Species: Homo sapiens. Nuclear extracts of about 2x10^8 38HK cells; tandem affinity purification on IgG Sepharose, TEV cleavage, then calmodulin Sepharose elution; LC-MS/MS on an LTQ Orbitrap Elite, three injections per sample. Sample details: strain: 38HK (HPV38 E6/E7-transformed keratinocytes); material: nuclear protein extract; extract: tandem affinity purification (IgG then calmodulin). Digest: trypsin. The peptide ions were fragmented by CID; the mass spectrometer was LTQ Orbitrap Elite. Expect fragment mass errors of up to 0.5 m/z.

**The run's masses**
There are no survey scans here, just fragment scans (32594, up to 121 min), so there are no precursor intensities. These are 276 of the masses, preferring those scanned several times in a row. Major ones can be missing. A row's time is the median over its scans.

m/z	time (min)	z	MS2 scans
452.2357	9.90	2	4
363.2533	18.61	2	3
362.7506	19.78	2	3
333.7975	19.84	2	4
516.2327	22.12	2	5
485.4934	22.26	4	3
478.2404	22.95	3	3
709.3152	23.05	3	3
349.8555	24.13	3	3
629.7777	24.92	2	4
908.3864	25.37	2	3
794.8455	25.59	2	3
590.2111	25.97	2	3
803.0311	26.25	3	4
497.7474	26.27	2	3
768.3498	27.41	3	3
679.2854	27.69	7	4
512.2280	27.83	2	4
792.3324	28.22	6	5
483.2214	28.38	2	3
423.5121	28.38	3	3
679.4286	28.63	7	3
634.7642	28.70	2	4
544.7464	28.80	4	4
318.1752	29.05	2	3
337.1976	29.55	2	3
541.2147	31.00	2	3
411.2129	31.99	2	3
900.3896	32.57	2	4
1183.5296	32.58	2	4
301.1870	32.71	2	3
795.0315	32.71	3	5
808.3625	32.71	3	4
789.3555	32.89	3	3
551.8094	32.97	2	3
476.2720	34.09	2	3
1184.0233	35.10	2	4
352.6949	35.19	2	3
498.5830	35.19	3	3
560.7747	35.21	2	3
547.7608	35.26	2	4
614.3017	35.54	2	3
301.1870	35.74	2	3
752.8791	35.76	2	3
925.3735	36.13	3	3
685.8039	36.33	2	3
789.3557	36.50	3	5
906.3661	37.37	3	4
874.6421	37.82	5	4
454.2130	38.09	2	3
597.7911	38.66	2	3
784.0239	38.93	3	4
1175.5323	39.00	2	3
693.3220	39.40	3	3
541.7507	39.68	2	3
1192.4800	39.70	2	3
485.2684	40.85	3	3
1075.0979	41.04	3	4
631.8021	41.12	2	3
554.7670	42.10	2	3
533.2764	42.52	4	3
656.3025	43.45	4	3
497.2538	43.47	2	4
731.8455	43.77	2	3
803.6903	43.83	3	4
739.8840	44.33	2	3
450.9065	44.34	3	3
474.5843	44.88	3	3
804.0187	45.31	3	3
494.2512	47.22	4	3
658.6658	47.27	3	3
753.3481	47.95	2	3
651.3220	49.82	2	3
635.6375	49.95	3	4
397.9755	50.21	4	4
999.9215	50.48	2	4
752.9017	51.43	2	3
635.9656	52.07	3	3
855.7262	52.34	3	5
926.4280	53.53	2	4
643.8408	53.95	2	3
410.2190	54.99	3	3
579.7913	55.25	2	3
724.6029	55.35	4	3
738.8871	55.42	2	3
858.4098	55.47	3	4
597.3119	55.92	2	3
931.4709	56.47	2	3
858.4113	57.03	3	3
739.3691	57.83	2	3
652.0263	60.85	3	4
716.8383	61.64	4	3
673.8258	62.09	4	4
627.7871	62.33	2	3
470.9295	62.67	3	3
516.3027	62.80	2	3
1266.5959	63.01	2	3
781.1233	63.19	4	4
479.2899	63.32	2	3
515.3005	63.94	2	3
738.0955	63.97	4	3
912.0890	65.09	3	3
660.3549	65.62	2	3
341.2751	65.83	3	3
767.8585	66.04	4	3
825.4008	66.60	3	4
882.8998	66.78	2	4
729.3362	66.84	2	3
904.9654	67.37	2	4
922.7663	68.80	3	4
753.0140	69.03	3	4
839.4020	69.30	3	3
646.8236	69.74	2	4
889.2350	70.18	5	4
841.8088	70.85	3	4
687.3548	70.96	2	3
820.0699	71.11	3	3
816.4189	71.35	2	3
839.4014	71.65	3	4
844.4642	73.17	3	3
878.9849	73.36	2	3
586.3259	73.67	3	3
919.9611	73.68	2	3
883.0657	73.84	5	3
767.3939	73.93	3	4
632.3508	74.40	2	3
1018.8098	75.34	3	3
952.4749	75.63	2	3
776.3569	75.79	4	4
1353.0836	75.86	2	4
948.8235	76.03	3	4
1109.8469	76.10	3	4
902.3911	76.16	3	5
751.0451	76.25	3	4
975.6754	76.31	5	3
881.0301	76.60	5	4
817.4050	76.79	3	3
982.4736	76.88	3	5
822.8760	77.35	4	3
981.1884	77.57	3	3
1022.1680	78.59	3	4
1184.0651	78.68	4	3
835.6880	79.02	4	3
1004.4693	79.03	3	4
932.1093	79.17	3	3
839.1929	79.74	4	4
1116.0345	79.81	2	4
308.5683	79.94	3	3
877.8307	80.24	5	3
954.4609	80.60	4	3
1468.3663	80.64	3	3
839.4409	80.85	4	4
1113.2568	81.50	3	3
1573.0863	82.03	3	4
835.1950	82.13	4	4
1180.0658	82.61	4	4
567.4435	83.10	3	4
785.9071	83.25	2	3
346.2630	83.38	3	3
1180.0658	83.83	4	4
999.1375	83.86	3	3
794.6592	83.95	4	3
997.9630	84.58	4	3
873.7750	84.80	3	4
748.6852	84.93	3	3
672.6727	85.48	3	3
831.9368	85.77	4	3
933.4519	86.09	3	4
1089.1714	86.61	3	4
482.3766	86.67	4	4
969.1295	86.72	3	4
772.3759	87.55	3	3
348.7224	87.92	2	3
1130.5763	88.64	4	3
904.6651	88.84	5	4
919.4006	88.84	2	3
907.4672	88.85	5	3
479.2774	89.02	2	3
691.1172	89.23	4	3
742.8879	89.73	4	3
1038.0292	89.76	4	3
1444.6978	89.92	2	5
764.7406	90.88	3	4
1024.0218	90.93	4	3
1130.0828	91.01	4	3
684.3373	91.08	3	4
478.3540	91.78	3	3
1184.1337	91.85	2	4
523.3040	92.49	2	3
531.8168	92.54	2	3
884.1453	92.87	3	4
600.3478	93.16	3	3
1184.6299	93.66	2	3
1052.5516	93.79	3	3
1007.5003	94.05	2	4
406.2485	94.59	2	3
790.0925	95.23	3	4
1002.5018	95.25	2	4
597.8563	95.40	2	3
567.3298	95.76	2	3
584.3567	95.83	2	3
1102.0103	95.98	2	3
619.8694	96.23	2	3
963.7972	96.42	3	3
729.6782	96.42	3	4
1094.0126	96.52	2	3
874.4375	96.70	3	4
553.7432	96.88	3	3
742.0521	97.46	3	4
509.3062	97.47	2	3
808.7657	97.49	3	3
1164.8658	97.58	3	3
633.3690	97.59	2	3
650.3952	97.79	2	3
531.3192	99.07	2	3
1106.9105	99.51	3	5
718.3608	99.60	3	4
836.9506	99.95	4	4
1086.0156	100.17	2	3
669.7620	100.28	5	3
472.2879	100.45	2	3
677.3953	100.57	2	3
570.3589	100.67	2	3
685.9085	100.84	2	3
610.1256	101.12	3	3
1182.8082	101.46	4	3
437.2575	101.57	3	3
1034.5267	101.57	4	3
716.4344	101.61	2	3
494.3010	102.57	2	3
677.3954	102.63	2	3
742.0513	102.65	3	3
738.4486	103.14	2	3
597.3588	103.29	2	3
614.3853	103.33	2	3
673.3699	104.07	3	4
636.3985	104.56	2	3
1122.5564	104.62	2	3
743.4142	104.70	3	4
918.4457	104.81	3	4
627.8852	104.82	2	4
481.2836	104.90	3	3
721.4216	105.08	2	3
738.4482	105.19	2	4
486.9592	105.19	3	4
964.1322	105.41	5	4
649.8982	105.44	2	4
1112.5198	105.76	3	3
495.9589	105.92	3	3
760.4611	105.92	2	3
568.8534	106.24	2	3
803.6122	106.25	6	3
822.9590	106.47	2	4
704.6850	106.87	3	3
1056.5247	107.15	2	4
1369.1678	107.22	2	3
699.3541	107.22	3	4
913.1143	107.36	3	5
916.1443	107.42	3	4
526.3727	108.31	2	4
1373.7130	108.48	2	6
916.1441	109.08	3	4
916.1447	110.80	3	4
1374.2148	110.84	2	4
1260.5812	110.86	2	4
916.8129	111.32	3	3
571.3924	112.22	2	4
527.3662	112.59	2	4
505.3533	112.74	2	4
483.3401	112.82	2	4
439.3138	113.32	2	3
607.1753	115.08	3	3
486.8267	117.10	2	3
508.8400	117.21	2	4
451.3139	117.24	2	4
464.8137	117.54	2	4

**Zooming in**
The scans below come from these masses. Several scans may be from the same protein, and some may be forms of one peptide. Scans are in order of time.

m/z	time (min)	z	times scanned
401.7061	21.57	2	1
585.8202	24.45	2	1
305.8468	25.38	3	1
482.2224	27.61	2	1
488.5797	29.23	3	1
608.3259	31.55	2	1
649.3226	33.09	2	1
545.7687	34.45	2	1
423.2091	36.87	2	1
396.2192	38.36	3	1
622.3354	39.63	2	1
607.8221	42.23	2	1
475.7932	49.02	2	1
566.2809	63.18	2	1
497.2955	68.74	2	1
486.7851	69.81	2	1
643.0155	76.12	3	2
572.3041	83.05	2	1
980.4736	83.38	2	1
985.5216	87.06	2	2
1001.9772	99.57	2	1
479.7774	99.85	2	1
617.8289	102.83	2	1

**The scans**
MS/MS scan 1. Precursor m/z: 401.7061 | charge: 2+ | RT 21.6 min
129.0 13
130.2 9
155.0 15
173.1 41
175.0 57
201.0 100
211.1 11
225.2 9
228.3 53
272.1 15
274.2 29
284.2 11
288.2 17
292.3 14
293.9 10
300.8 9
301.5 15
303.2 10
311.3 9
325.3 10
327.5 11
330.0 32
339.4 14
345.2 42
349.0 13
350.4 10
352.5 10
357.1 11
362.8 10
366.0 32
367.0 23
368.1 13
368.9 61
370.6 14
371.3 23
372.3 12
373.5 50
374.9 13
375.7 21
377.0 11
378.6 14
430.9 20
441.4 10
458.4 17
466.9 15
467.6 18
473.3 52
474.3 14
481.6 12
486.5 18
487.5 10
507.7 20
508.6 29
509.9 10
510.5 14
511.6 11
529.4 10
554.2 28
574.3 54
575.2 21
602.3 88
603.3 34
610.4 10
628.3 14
Labelled peaks: 175.0 y1 +R; 274.2 y2 +V; 345.2 y3 +A; 473.3 y4 +Q; 602.3 y5 +E; 201.0 b2 +AE; 330.0 b3 +E; 628.3 b6 +QAV; 173.1 a2; 474.3 y4 M+1; 603.3 y5 M+1
Call: AEEQAVR 99%

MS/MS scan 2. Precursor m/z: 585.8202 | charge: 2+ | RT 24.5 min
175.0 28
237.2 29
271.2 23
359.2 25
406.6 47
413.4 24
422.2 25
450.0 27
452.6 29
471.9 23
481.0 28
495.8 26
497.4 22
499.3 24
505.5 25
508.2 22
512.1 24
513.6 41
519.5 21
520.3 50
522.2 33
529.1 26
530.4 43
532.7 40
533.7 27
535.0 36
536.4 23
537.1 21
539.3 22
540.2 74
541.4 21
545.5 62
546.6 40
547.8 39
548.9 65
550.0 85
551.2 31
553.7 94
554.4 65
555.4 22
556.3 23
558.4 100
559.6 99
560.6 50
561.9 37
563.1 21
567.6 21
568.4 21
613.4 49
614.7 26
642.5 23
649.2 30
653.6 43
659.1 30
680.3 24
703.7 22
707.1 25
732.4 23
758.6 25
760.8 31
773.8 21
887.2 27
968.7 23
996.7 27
Labelled peaks: no ion series assigned
Call: unknown

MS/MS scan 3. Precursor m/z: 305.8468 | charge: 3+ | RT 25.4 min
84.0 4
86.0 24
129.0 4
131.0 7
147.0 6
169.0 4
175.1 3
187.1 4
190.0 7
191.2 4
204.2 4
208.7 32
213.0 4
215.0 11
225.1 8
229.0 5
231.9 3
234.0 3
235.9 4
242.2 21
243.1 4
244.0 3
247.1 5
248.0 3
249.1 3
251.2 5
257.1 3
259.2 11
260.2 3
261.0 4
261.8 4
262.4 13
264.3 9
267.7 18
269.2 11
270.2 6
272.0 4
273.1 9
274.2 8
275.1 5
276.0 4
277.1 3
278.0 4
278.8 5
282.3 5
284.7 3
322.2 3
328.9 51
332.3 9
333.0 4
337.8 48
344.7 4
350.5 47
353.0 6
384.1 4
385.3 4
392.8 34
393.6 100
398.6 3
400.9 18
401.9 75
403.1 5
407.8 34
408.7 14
Labelled peaks: 147.0 y1 +K; 208.7 y3++ +RL; 273.1 y4++ +Q; 393.6 y6++ +EL; 259.2 b2 +EE; 328.9 b5++ +LQR; 86.0 Imm-L/I
Call: EELQRLK 99%

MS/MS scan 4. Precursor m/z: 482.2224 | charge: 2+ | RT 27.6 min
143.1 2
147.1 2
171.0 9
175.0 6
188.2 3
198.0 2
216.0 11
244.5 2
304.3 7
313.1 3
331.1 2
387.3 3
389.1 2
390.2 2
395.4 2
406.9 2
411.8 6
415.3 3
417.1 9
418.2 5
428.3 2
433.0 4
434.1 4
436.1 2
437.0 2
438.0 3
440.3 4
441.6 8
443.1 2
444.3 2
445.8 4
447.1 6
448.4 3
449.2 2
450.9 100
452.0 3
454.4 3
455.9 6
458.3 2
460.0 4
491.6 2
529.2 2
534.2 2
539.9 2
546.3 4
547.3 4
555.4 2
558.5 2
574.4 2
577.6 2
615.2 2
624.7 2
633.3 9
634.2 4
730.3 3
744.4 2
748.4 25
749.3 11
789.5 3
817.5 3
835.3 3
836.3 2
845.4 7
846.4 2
Labelled peaks: 175.0 y1 +R; 304.3 y2 +E; 417.1 y3 +L; 546.3 y4 +E; 633.3 y5 +S; 748.4 y6 +D; 835.3 y7 +S; 216.0 b2 +(+57.02)-AS; 331.1 b3 +D; 547.3 b5 +SE; 789.5 b7 +LE; 730.3 y6-H2O; 817.5 y7-H2O; 313.1 b3-H2O; 188.2 a2; 634.2 y5 M+1; 749.3 y6 M+1
Call: (+57.02)-ASDSELER 70% or something else 30%

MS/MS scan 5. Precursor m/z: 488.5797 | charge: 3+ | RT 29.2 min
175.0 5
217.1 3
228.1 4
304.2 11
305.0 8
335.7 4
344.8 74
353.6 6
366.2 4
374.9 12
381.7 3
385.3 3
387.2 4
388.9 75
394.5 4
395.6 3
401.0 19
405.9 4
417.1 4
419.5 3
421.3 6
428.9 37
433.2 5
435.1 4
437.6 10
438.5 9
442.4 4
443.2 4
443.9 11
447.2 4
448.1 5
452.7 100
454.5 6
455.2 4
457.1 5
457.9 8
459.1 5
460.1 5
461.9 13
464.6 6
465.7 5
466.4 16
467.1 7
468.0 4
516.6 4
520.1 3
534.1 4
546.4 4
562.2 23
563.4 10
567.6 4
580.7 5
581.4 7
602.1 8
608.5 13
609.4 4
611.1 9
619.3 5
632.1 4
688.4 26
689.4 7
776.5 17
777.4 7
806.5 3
Labelled peaks: 304.2 y2 +ER; 688.4 y6; 428.9 y8++ +PA; 228.1 b2 +AR; 608.5 b6; 776.5 b8 +PA; 388.9 b8++; 437.6 b9++ +P; 609.4 b6 M+1; 689.4 y6 M+1; 777.4 b8 M+1
Call: ARPGPEPAPATDER 99%

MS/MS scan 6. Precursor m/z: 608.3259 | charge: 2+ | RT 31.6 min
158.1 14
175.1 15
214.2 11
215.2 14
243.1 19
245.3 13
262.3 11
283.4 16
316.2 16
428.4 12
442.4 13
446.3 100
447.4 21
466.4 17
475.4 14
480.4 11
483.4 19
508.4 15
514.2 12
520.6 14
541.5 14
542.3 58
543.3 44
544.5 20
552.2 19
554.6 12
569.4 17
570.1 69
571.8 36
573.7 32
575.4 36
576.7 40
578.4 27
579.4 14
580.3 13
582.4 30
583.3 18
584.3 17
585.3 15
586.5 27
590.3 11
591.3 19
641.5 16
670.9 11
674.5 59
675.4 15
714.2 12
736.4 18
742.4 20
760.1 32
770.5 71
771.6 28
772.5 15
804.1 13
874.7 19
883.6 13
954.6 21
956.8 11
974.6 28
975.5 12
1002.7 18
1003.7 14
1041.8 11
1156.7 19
Labelled peaks: 175.1 y1 +R; 262.3 y2 +S; 446.3 y4 +LA; 575.4 y5 +E; 674.5 y6 +V; 1002.7 y9 +QAE; 214.2 b1 +(+57.02)-R; 542.3 b4 +QAE; 641.5 b5 +V; 770.5 b6 +E; 883.6 b7 +L; 954.6 b8 +A; 316.2 y3-NH3; 447.4 y4 M+1; 675.4 y6 M+1; 771.6 b6 M+1; 1003.7 y9 M+1
Call: (+57.02)-RQAEVELASR 80% or something else 20%

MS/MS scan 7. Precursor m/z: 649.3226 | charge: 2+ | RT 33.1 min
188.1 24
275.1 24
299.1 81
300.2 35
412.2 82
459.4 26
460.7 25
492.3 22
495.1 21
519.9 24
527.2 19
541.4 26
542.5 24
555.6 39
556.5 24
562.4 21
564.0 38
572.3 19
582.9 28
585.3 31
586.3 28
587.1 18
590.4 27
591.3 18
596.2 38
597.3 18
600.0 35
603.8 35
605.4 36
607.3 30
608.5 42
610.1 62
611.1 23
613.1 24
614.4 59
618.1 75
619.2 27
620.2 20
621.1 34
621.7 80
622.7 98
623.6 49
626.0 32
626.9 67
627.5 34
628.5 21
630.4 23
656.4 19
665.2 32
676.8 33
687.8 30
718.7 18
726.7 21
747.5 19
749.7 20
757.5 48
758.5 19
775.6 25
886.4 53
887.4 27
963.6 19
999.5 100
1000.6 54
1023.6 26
Labelled peaks: 275.1 y2 +QK; 527.2 y4 +DH; 757.5 y6 +ET; 886.4 y7 +E; 999.5 y8 +L; 299.1 b2 +(+57.02)-LQ; 541.4 b4 +LE; 1023.6 b8; 412.2 y3 or b3; 758.5 y6 M+1; 887.4 y7 M+1; 1000.6 y8 M+1
Call: (+57.02)-LQLEETDHQK 75% or something else 25%

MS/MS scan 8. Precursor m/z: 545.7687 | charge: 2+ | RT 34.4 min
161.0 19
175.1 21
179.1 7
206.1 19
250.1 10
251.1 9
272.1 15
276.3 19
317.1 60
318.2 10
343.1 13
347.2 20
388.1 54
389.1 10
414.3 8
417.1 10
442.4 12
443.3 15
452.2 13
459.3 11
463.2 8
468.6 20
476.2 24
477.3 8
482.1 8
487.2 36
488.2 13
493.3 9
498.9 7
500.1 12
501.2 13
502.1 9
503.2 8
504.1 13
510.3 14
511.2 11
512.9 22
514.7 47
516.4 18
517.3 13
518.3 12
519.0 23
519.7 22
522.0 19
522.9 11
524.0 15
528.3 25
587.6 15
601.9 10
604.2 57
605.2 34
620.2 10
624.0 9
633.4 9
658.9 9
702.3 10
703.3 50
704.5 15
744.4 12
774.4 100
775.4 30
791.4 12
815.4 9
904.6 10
Labelled peaks: 175.1 y1 +R; 276.3 y2 +T; 347.2 y3 +A; 476.2 y4 +E; 604.2 y5 +Q; 703.3 y6 +V; 774.4 y7 +A; 317.1 b2 +(+57.02)-MQ; 388.1 b3 +A; 487.2 b4 +V; 744.4 b6 +QE; 815.4 b7 +A; 161.0 a1; 389.1 b3 M+1; 477.3 y4 M+1; 488.2 b4 M+1; 704.5 y6 M+1; 775.4 y7 M+1
Call: (+57.02)-MQAVQEATR 90%

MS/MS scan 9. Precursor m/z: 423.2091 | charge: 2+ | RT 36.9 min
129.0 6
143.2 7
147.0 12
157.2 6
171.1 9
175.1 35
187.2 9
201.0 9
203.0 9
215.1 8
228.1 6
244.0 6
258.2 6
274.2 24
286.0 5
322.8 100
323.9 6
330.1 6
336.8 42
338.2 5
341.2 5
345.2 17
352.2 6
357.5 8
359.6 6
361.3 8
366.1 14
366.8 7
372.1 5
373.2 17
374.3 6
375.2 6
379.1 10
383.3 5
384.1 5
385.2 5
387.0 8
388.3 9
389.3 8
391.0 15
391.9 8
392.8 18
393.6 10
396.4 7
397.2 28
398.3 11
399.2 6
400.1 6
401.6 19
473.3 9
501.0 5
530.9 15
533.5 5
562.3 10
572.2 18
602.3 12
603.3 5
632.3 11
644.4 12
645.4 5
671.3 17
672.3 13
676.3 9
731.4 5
Against scan 1, this peptide measures about 43.01 Da heavier. Recurring here: that scan's y1, y2, y3, y4 and y5. Shifted by that mass: scan 1's b2 to 244.0, b3 to 373.2, b6 to 671.3.
Labelled peaks: 175.1 y1 +R; 274.2 y2 +V; 345.2 y3 +A; 473.3 y4 +Q; 602.3 y5 +E; 731.4 y6 +E; 244.0 b2 +(+43.01)-AE; 373.2 b3 +E; 572.2 b5 +QA; 671.3 b6 +V; 157.2 y1-H2O; 374.3 b3 M+1; 603.3 y5 M+1
Call: (+43.01)-AEEQAVR 90%

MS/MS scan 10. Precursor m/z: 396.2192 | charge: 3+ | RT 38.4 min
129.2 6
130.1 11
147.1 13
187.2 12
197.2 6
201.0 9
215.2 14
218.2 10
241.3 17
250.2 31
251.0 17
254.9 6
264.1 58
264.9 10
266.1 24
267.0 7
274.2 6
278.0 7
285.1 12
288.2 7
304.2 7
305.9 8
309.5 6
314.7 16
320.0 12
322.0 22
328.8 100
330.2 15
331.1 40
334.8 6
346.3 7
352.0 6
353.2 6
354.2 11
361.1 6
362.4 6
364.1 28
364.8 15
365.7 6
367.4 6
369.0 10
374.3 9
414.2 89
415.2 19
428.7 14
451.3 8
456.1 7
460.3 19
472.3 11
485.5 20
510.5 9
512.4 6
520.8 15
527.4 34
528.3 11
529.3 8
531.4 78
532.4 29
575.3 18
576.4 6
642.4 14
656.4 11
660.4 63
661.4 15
Labelled peaks: 147.1 y1 +K; 218.2 y2 +A; 460.3 y4 +EL; 531.4 y5 +A; 266.1 y5++; 660.4 y6 +E; 285.1 b2 +RQ; 414.2 b3 +E; 527.4 b4 +L; 264.1 b4++; 656.4 b5 +E; 328.8 b5++; 428.7 b7++ +AE; 485.5 b8++ +L; 520.8 b9++ +A; 130.1 y1-NH3; 331.1 y6++ or y3; 415.2 b3 M+1; 528.3 b4 M+1; 532.4 y5 M+1; 661.4 y6 M+1
Call: RQELEAELAK 99%

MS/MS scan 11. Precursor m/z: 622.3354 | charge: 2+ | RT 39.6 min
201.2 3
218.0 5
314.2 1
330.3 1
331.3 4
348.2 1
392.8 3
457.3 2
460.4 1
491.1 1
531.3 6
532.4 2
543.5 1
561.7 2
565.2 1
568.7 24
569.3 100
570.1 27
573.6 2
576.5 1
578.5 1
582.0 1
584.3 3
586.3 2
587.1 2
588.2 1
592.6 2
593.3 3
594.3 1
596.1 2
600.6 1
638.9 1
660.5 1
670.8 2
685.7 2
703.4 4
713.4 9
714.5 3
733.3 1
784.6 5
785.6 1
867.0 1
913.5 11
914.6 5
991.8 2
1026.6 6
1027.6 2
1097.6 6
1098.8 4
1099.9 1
Against scan 10, this peptide measures about 57.02 Da heavier. Recurring here: scan 10's y2 and y5. Moved by the same mass, divided by the ion's charge: scan 10's b4 to 584.3, b5 to 713.4, b7++ to 457.3.
Labelled peaks: 218.0 y2 +AK; 331.3 y3 +L; 531.3 y5 +AE; 584.3 b4; 713.4 b5 +E; 784.6 b6 +A; 392.8 b6++; 913.5 b7 +E; 457.3 b7++; 1026.6 b8 +L; 1097.6 b9 +A; 201.2 y2-NH3; 532.4 y5 M+1; 714.5 b5 M+1; 785.6 b6 M+1; 914.6 b7 M+1; 1027.6 b8 M+1; 1098.8 b9 M+1
Call: (+57.02)-RQELEAELAK 60% or RQE(+57.02)LEAELAK 15% or something else 25%
Positional isomers that this scan does not fully resolve.

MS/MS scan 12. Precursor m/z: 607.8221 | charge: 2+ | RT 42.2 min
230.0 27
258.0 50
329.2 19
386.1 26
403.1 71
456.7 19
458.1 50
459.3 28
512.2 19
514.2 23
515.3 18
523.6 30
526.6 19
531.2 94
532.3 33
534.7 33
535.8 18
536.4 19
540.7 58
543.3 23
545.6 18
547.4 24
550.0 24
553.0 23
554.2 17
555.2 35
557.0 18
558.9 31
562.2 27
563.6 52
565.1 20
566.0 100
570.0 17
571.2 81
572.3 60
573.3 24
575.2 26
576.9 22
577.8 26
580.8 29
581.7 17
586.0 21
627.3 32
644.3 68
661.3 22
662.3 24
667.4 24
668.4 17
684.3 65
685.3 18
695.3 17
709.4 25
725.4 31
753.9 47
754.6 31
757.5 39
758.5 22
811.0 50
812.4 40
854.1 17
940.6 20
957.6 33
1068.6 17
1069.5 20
Labelled peaks: 403.1 y3 +QQK; 531.2 y4 +Q; 644.3 y5 +L; 757.5 y6 +L; 957.6 y8 +AE; 258.0 b2 +AE(+57.02); 329.2 b3 +A; 458.1 b4 +E; 571.2 b5 +L; 684.3 b6 +L; 812.4 b7 +Q; 1068.6 b9 +QQ; 386.1 y3-NH3; 514.2 y4-NH3; 230.0 a2; 532.3 y4 M+1; 685.3 b6 M+1; 758.5 y6 M+1
Call: AE(+57.02)AELLQQQK 35% or (+57.02)-AEAELLQQQK 35% or something else 30%
Positional isomers that this scan does not fully resolve.

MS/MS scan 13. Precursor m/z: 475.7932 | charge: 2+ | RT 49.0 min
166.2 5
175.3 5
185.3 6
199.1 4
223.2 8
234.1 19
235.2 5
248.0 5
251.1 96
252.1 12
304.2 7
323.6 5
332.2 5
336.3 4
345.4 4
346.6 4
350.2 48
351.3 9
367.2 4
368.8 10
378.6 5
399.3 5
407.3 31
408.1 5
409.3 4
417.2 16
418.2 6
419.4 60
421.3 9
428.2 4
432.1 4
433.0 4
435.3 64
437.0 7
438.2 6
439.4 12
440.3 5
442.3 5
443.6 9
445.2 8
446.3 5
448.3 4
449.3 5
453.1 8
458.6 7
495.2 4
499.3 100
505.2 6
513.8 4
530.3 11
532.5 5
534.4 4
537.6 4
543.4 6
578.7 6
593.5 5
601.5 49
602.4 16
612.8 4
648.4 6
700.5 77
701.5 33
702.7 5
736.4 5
Labelled peaks: 304.2 y2 +ER; 417.2 y3 +L; 530.3 y4 +I; 601.5 y5 +A; 700.5 y6 +V; 419.4 y7++ +H; 251.1 b2 +LH; 350.2 b3 +V; 421.3 b4 +A; 534.4 b5 +I; 399.3 y3-H2O; 234.1 b2-NH3; 332.2 b3-H2O; 223.2 a2; 351.3 b3 M+1; 602.4 y5 M+1; 701.5 y6 M+1
Call: LHVAILER 99%

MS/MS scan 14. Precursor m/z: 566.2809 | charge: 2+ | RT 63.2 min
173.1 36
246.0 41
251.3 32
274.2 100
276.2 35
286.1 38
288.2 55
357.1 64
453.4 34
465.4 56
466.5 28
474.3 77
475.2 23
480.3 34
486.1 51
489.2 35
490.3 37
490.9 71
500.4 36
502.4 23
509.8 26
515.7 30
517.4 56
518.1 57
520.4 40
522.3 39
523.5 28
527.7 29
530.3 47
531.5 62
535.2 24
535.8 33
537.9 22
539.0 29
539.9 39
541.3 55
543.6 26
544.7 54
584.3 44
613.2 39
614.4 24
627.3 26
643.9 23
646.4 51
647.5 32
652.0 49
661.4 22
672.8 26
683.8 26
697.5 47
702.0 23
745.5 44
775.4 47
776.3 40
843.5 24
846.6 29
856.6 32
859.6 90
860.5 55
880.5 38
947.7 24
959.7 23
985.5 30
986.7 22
Labelled peaks: 276.2 y2 +EK; 518.1 y4 +EL; 646.4 y5 +Q; 775.4 y6 +E; 959.7 y8 +LA; 480.3 y8++; 173.1 b1 +(+43.01)-E; 286.1 b2 +L; 357.1 b3 +A; 486.1 b4 +E; 985.5 b8; 986.7 b8 M+1
Call: (+43.01)-ELAEQELEK 90%

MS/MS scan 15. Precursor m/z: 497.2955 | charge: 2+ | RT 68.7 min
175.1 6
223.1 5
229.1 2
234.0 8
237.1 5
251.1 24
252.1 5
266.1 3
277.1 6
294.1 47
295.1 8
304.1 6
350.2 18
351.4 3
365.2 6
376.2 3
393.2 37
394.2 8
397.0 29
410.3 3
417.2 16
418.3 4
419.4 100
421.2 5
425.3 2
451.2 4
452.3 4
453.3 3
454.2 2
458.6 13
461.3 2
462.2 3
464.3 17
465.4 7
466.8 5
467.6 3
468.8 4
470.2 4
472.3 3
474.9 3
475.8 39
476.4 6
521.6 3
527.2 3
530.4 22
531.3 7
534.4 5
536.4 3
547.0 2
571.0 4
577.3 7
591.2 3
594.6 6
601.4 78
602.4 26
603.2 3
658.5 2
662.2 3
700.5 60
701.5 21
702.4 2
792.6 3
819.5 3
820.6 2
Compared with scan 13, the neutral mass is about 43.00 Da heavier. Shared peaks include that scan's y2, y3, y4, y5, y6 and y7++. Moved by the same mass: scan 13's b2 to 294.1, b3 to 393.2, b4 to 464.3, b5 to 577.3.
Labelled peaks: 175.1 y1 +R; 304.1 y2 +E; 417.2 y3 +L; 530.4 y4 +I; 601.4 y5 +A; 700.5 y6 +V; 419.4 y7++ +H; 294.1 b2 +(+43.01)-LH; 393.2 b3 +V; 464.3 b4 +A; 577.3 b5 +I; 365.2 a3; 394.2 b3 M+1; 418.3 y3 M+1; 531.3 y4 M+1; 602.4 y5 M+1; 701.5 y6 M+1
Call: (+43.01)-LHVAILER 85% or something else 15%

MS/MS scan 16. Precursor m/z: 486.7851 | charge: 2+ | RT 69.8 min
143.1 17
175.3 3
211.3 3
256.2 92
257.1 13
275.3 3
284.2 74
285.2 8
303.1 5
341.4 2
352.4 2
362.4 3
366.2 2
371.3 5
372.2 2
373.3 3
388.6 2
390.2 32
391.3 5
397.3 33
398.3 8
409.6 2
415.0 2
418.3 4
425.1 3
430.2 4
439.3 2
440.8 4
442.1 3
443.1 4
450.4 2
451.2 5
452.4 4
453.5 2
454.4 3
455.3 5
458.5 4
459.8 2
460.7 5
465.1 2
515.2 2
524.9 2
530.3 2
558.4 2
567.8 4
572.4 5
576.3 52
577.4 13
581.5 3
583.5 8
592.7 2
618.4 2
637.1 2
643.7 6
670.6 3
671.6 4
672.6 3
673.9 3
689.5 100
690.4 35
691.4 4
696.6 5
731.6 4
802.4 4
Labelled peaks: 303.1 y2 +QR; 390.2 y3 +S; 576.3 y4 +W; 689.5 y5 +L; 802.4 y6 +L; 284.2 b2 +(+57.02)-LL; 397.3 b3 +L; 583.5 b4 +W; 143.1 a1; 256.2 a2; 391.3 y3 M+1; 398.3 b3 M+1; 577.4 y4 M+1; 690.4 y5 M+1
Call: (+57.02)-LLLWSQR 70% or something else 30%

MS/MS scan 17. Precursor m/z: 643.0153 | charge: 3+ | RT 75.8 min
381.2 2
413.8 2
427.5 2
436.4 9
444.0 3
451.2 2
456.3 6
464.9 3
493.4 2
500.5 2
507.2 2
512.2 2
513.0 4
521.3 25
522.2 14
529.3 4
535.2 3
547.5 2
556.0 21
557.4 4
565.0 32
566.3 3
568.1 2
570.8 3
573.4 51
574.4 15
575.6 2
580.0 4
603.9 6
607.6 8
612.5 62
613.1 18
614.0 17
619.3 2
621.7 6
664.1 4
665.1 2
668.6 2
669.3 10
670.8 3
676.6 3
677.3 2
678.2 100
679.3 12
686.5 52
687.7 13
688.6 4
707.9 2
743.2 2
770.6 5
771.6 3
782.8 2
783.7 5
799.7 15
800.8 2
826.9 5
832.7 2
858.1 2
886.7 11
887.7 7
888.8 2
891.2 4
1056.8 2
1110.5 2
Labelled peaks: 573.4 y5; 686.5 y6 +L; 799.7 y7 +L; 886.7 y8 +S; 444.0 y8++; 500.5 y9++ +L; 529.3 b4; 770.6 b6 +QL; 436.4 b7++ +T; 464.9 b8++ +G; 521.3 b9++ +L; 565.0 b10++ +S; 621.7 b11++ +L; 678.2 b12++ +L; 891.2 b16++; 668.6 y6-H2O; 556.0 b10-H2O++; 612.5 b11-H2O++; 574.4 y5 M+1; 687.7 y6 M+1; 771.6 b6 M+1; 800.8 y7 M+1; 887.7 y8 M+1
Call: C(+57.02)RPDQLTGLSLLPLSEK 99%

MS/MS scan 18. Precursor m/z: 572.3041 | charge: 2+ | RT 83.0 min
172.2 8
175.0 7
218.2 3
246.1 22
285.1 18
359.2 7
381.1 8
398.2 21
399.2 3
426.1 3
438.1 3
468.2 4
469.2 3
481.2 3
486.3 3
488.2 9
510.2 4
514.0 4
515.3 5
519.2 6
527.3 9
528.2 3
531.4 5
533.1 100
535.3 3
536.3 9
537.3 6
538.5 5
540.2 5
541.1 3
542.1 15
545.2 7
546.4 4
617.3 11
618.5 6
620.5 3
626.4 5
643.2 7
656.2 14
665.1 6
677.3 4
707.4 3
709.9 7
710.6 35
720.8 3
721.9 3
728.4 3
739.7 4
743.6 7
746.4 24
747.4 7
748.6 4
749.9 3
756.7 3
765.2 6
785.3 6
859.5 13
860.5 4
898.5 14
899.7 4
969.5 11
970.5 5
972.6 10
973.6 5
Labelled peaks: 246.1 y2 +AR; 359.2 y3 +L; 488.2 y4 +E; 617.3 y5 +E; 746.4 y6 +E; 859.5 y7 +L; 972.6 y8 +L; 172.2 b1 +(+43.01)-Q; 285.1 b2 +L; 398.2 b3 +L; 527.3 b4 +E; 656.2 b5 +E; 785.3 b6 +E; 898.5 b7 +L; 969.5 b8 +A; 728.4 y6-H2O; 381.1 b3-NH3; 399.2 b3 M+1; 528.2 b4 M+1; 747.4 y6 M+1; 860.5 y7 M+1; 899.7 b7 M+1; 970.5 b8 M+1; 973.6 y8 M+1
Call: (+43.01)-QLLEEELAR 90%

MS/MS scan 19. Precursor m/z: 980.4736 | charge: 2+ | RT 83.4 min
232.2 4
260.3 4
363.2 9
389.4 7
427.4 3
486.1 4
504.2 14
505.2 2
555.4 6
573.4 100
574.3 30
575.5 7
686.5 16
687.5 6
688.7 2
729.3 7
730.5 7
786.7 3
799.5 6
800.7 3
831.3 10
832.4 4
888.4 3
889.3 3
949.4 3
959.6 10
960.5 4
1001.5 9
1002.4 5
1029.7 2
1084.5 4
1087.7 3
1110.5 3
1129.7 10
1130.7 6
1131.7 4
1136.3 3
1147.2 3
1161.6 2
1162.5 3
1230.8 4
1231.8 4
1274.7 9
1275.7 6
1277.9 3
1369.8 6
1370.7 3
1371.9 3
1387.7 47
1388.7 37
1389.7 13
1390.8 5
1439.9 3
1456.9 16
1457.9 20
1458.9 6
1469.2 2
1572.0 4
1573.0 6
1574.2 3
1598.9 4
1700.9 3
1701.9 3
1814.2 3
Labelled peaks: 363.2 y3 +TDK; 573.4 y5 +PL; 686.5 y6 +L; 799.5 y7 +L; 959.6 y8 +C(+57.02); 1129.7 y10 +GL; 1230.8 y11 +T; 1456.9 y13 +PE; 1572.0 y14 +D; 786.7 y14++; 1700.9 y15 +E; 260.3 b2 +C(+57.02)V; 389.4 b3 +E; 504.2 b4 +D; 831.3 b7 +PET; 888.4 b8 +G; 1001.5 b9 +L; 1161.6 b10 +C(+57.02); 1274.7 b11 +L; 1387.7 b12 +L; 555.4 y5-H2O; 486.1 b4-H2O; 1369.8 b12-H2O; 232.2 a2; 505.2 b4 M+1; 574.3 y5 M+1; 687.5 y6 M+1; 800.7 y7 M+1; 832.4 b7 M+1; 960.5 y8 M+1; 1002.4 b9 M+1; 1130.7 y10 M+1; 1275.7 b11 M+1; 1370.7 b12-H2O M+1; 1388.7 b12 M+1; 1701.9 y15 M+1
Call: C(+57.02)VEDPETGLC(+57.02)LLPLTDK 99%

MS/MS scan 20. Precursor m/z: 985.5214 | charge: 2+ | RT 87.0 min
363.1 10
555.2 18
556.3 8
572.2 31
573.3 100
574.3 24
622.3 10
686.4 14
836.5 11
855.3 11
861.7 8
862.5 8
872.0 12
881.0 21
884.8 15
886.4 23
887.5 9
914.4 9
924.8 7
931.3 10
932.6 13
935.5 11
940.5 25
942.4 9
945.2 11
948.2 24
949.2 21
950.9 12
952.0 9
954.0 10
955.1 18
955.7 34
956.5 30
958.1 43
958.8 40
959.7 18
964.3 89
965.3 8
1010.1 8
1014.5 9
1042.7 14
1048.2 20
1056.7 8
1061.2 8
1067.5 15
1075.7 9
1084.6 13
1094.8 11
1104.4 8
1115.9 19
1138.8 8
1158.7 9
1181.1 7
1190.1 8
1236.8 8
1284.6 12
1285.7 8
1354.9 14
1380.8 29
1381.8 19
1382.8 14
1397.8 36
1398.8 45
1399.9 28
Labelled peaks: 363.1 y3 +SEK; 573.3 y5 +PL; 686.4 y6 +L; 1056.7 y10; 1398.8 y13 +QLT; 572.2 b4; 914.4 b7 +QLT; 1084.6 b9 +GL; 1284.6 b11 +SL; 1397.8 b12 +L; 555.2 b4-NH3; 1067.5 b9-NH3; 886.4 a7; 574.3 y5 M+1; 1285.7 b11 M+1; 1399.9 y13 M+1
Call: (+43.01)-C(+57.02)RPDQLTGLSLLPLSEK 35% or something else 65%

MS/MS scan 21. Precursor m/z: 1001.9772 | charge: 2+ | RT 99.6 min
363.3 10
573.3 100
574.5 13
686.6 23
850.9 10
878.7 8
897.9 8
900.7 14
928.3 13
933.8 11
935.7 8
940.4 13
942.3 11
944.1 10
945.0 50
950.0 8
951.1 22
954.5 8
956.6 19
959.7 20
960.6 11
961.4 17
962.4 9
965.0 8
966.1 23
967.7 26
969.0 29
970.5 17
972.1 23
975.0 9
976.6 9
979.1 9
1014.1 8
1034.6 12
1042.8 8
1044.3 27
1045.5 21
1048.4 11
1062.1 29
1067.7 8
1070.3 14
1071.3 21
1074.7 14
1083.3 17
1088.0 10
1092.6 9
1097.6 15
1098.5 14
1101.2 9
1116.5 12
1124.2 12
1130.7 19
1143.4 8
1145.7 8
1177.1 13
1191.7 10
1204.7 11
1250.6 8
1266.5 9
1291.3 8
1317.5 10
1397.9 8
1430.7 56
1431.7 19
Labelled peaks: 363.3 y3 +TDK; 573.3 y5 +PL; 686.6 y6 +L; 959.7 y8 +C(+57.02)L; 900.7 y16++; 1044.3 b9; 1204.7 b10 +C(+57.02); 1317.5 b11 +L; 1430.7 b12 +L; 574.5 y5 M+1; 960.6 y8 M+1; 1045.5 b9 M+1; 1431.7 b12 M+1
Call: (+43.01)-C(+57.02)VEDPETGLC(+57.02)LLPLTDK 40% or something else 60%

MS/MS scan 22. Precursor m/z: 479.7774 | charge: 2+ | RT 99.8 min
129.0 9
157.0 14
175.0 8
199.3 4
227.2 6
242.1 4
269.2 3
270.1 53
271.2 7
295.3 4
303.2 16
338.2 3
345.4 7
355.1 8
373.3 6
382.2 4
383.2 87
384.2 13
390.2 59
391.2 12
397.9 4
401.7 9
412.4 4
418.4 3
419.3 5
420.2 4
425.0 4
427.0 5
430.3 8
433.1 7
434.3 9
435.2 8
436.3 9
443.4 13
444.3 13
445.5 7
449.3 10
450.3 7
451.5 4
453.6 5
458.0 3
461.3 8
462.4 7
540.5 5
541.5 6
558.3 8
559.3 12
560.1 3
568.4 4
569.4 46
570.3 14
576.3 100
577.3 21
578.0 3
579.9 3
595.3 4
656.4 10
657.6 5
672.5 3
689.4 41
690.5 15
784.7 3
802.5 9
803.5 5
Labelled peaks: 303.2 y2 +QR; 390.2 y3 +S; 576.3 y4 +W; 689.4 y5 +L; 802.5 y6 +L; 401.7 y6++; 157.0 b1 +(+43.01)-L; 270.1 b2 +L; 383.2 b3 +L; 569.4 b4 +W; 656.4 b5 +S; 558.3 y4-H2O; 559.3 y4-NH3; 129.0 a1; 242.1 a2; 384.2 b3 M+1; 391.2 y3 M+1; 560.1 y4-NH3 M+1; 570.3 b4 M+1; 577.3 y4 M+1; 657.6 b5 M+1; 690.5 y5 M+1; 803.5 y6 M+1
Call: (+43.01)-LLLWSQR 90%

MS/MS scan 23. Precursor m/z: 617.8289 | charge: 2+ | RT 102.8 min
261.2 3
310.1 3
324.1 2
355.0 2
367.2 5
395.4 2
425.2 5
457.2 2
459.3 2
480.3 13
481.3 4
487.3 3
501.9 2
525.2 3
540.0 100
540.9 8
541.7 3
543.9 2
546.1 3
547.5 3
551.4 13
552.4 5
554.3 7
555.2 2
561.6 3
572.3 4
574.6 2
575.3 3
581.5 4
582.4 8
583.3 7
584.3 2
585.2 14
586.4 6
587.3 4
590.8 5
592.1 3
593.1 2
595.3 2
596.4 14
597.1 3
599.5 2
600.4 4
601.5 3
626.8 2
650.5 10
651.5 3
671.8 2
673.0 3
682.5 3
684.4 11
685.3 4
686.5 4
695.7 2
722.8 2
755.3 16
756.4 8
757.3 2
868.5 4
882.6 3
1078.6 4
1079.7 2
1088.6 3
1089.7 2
Labelled peaks: 310.1 y2 +YK; 425.2 y3 +D; 585.2 y4 +C(+57.02); 684.4 y5 +V; 755.3 y6 +A; 1078.6 y9 +PLL; 540.0 y9++; 367.2 b3 +(+43.01)-LPL; 480.3 b4 +L; 551.4 b5 +A; 650.5 b6 +V; 1088.6 b9 +C(+57.02)DY; 481.3 b4 M+1; 552.4 b5 M+1; 651.5 b6 M+1; 685.3 y5 M+1; 756.4 y6 M+1; 1079.7 y9 M+1; 1089.7 b9 M+1
Call: (+43.01)-LPLLAVC(+57.02)DYK 90%

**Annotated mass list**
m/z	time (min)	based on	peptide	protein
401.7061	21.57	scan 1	AEEQAVR	PLEC
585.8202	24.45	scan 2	not assigned	-
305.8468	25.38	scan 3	EELQRLK	PLEC (or a close relative)
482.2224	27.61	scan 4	(+57.02)-ASDSELER (uncertain)	PLEC, if the peptide is right
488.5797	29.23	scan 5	ARPGPEPAPATDER	PLEC
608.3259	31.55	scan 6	(+57.02)-RQAEVELASR (uncertain)	PLEC, if the peptide is right
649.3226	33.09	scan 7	(+57.02)-LQLEETDHQK (uncertain)	PLEC, if the peptide is right
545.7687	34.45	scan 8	(+57.02)-MQAVQEATR	PLEC
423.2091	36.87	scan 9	(+43.01)-AEEQAVR	PLEC
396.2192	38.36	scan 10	RQELEAELAK	PLEC
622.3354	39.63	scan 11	(+57.02)-RQELEAELAK (uncertain)	PLEC, if the peptide is right
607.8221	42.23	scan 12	AE(+57.02)AELLQQQK (only a guess)	PLEC, if the peptide is right
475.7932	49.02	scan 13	LHVAILER	PLEC
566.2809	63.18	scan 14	(+43.01)-ELAEQELEK	PLEC
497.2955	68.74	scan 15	(+43.01)-LHVAILER	PLEC
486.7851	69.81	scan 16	(+57.02)-LLLWSQR (uncertain)	PLEC, if the peptide is right
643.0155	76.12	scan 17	C(+57.02)RPDQLTGLSLLPLSEK	PLEC
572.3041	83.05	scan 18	(+43.01)-QLLEEELAR	PLEC
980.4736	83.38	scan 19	C(+57.02)VEDPETGLC(+57.02)LLPLTDK	PLEC
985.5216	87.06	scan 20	(+43.01)-C(+57.02)RPDQLTGLSLLPLSEK (only a guess)	PLEC, if the peptide is right
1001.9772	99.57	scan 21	(+43.01)-C(+57.02)VEDPETGLC(+57.02)LLPLTDK (only a guess)	PLEC, if the peptide is right
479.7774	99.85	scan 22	(+43.01)-LLLWSQR	PLEC
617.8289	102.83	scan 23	(+43.01)-LPLLAVC(+57.02)DYK	PLEC

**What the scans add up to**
- Scans 1, 3, 5, 8, 9, 10, 13, 14, 15, 17, 18, 19, 22 and 23: 12 peptides of Plectin (PLEC, Q15149). These scans cover residues 164-177, 301-307, 510-517, 944-953, 1816-1822, 1825-1833, 1867-1875, 1887-1896, 2344-2350, 2453-2461, 3008-3024 and 3336-3352 of its 4684 residues. 1 of the peptides could also come from a close relative. Scans 4, 6, 7, 11, 12, 16, 20 and 21 may belong here too.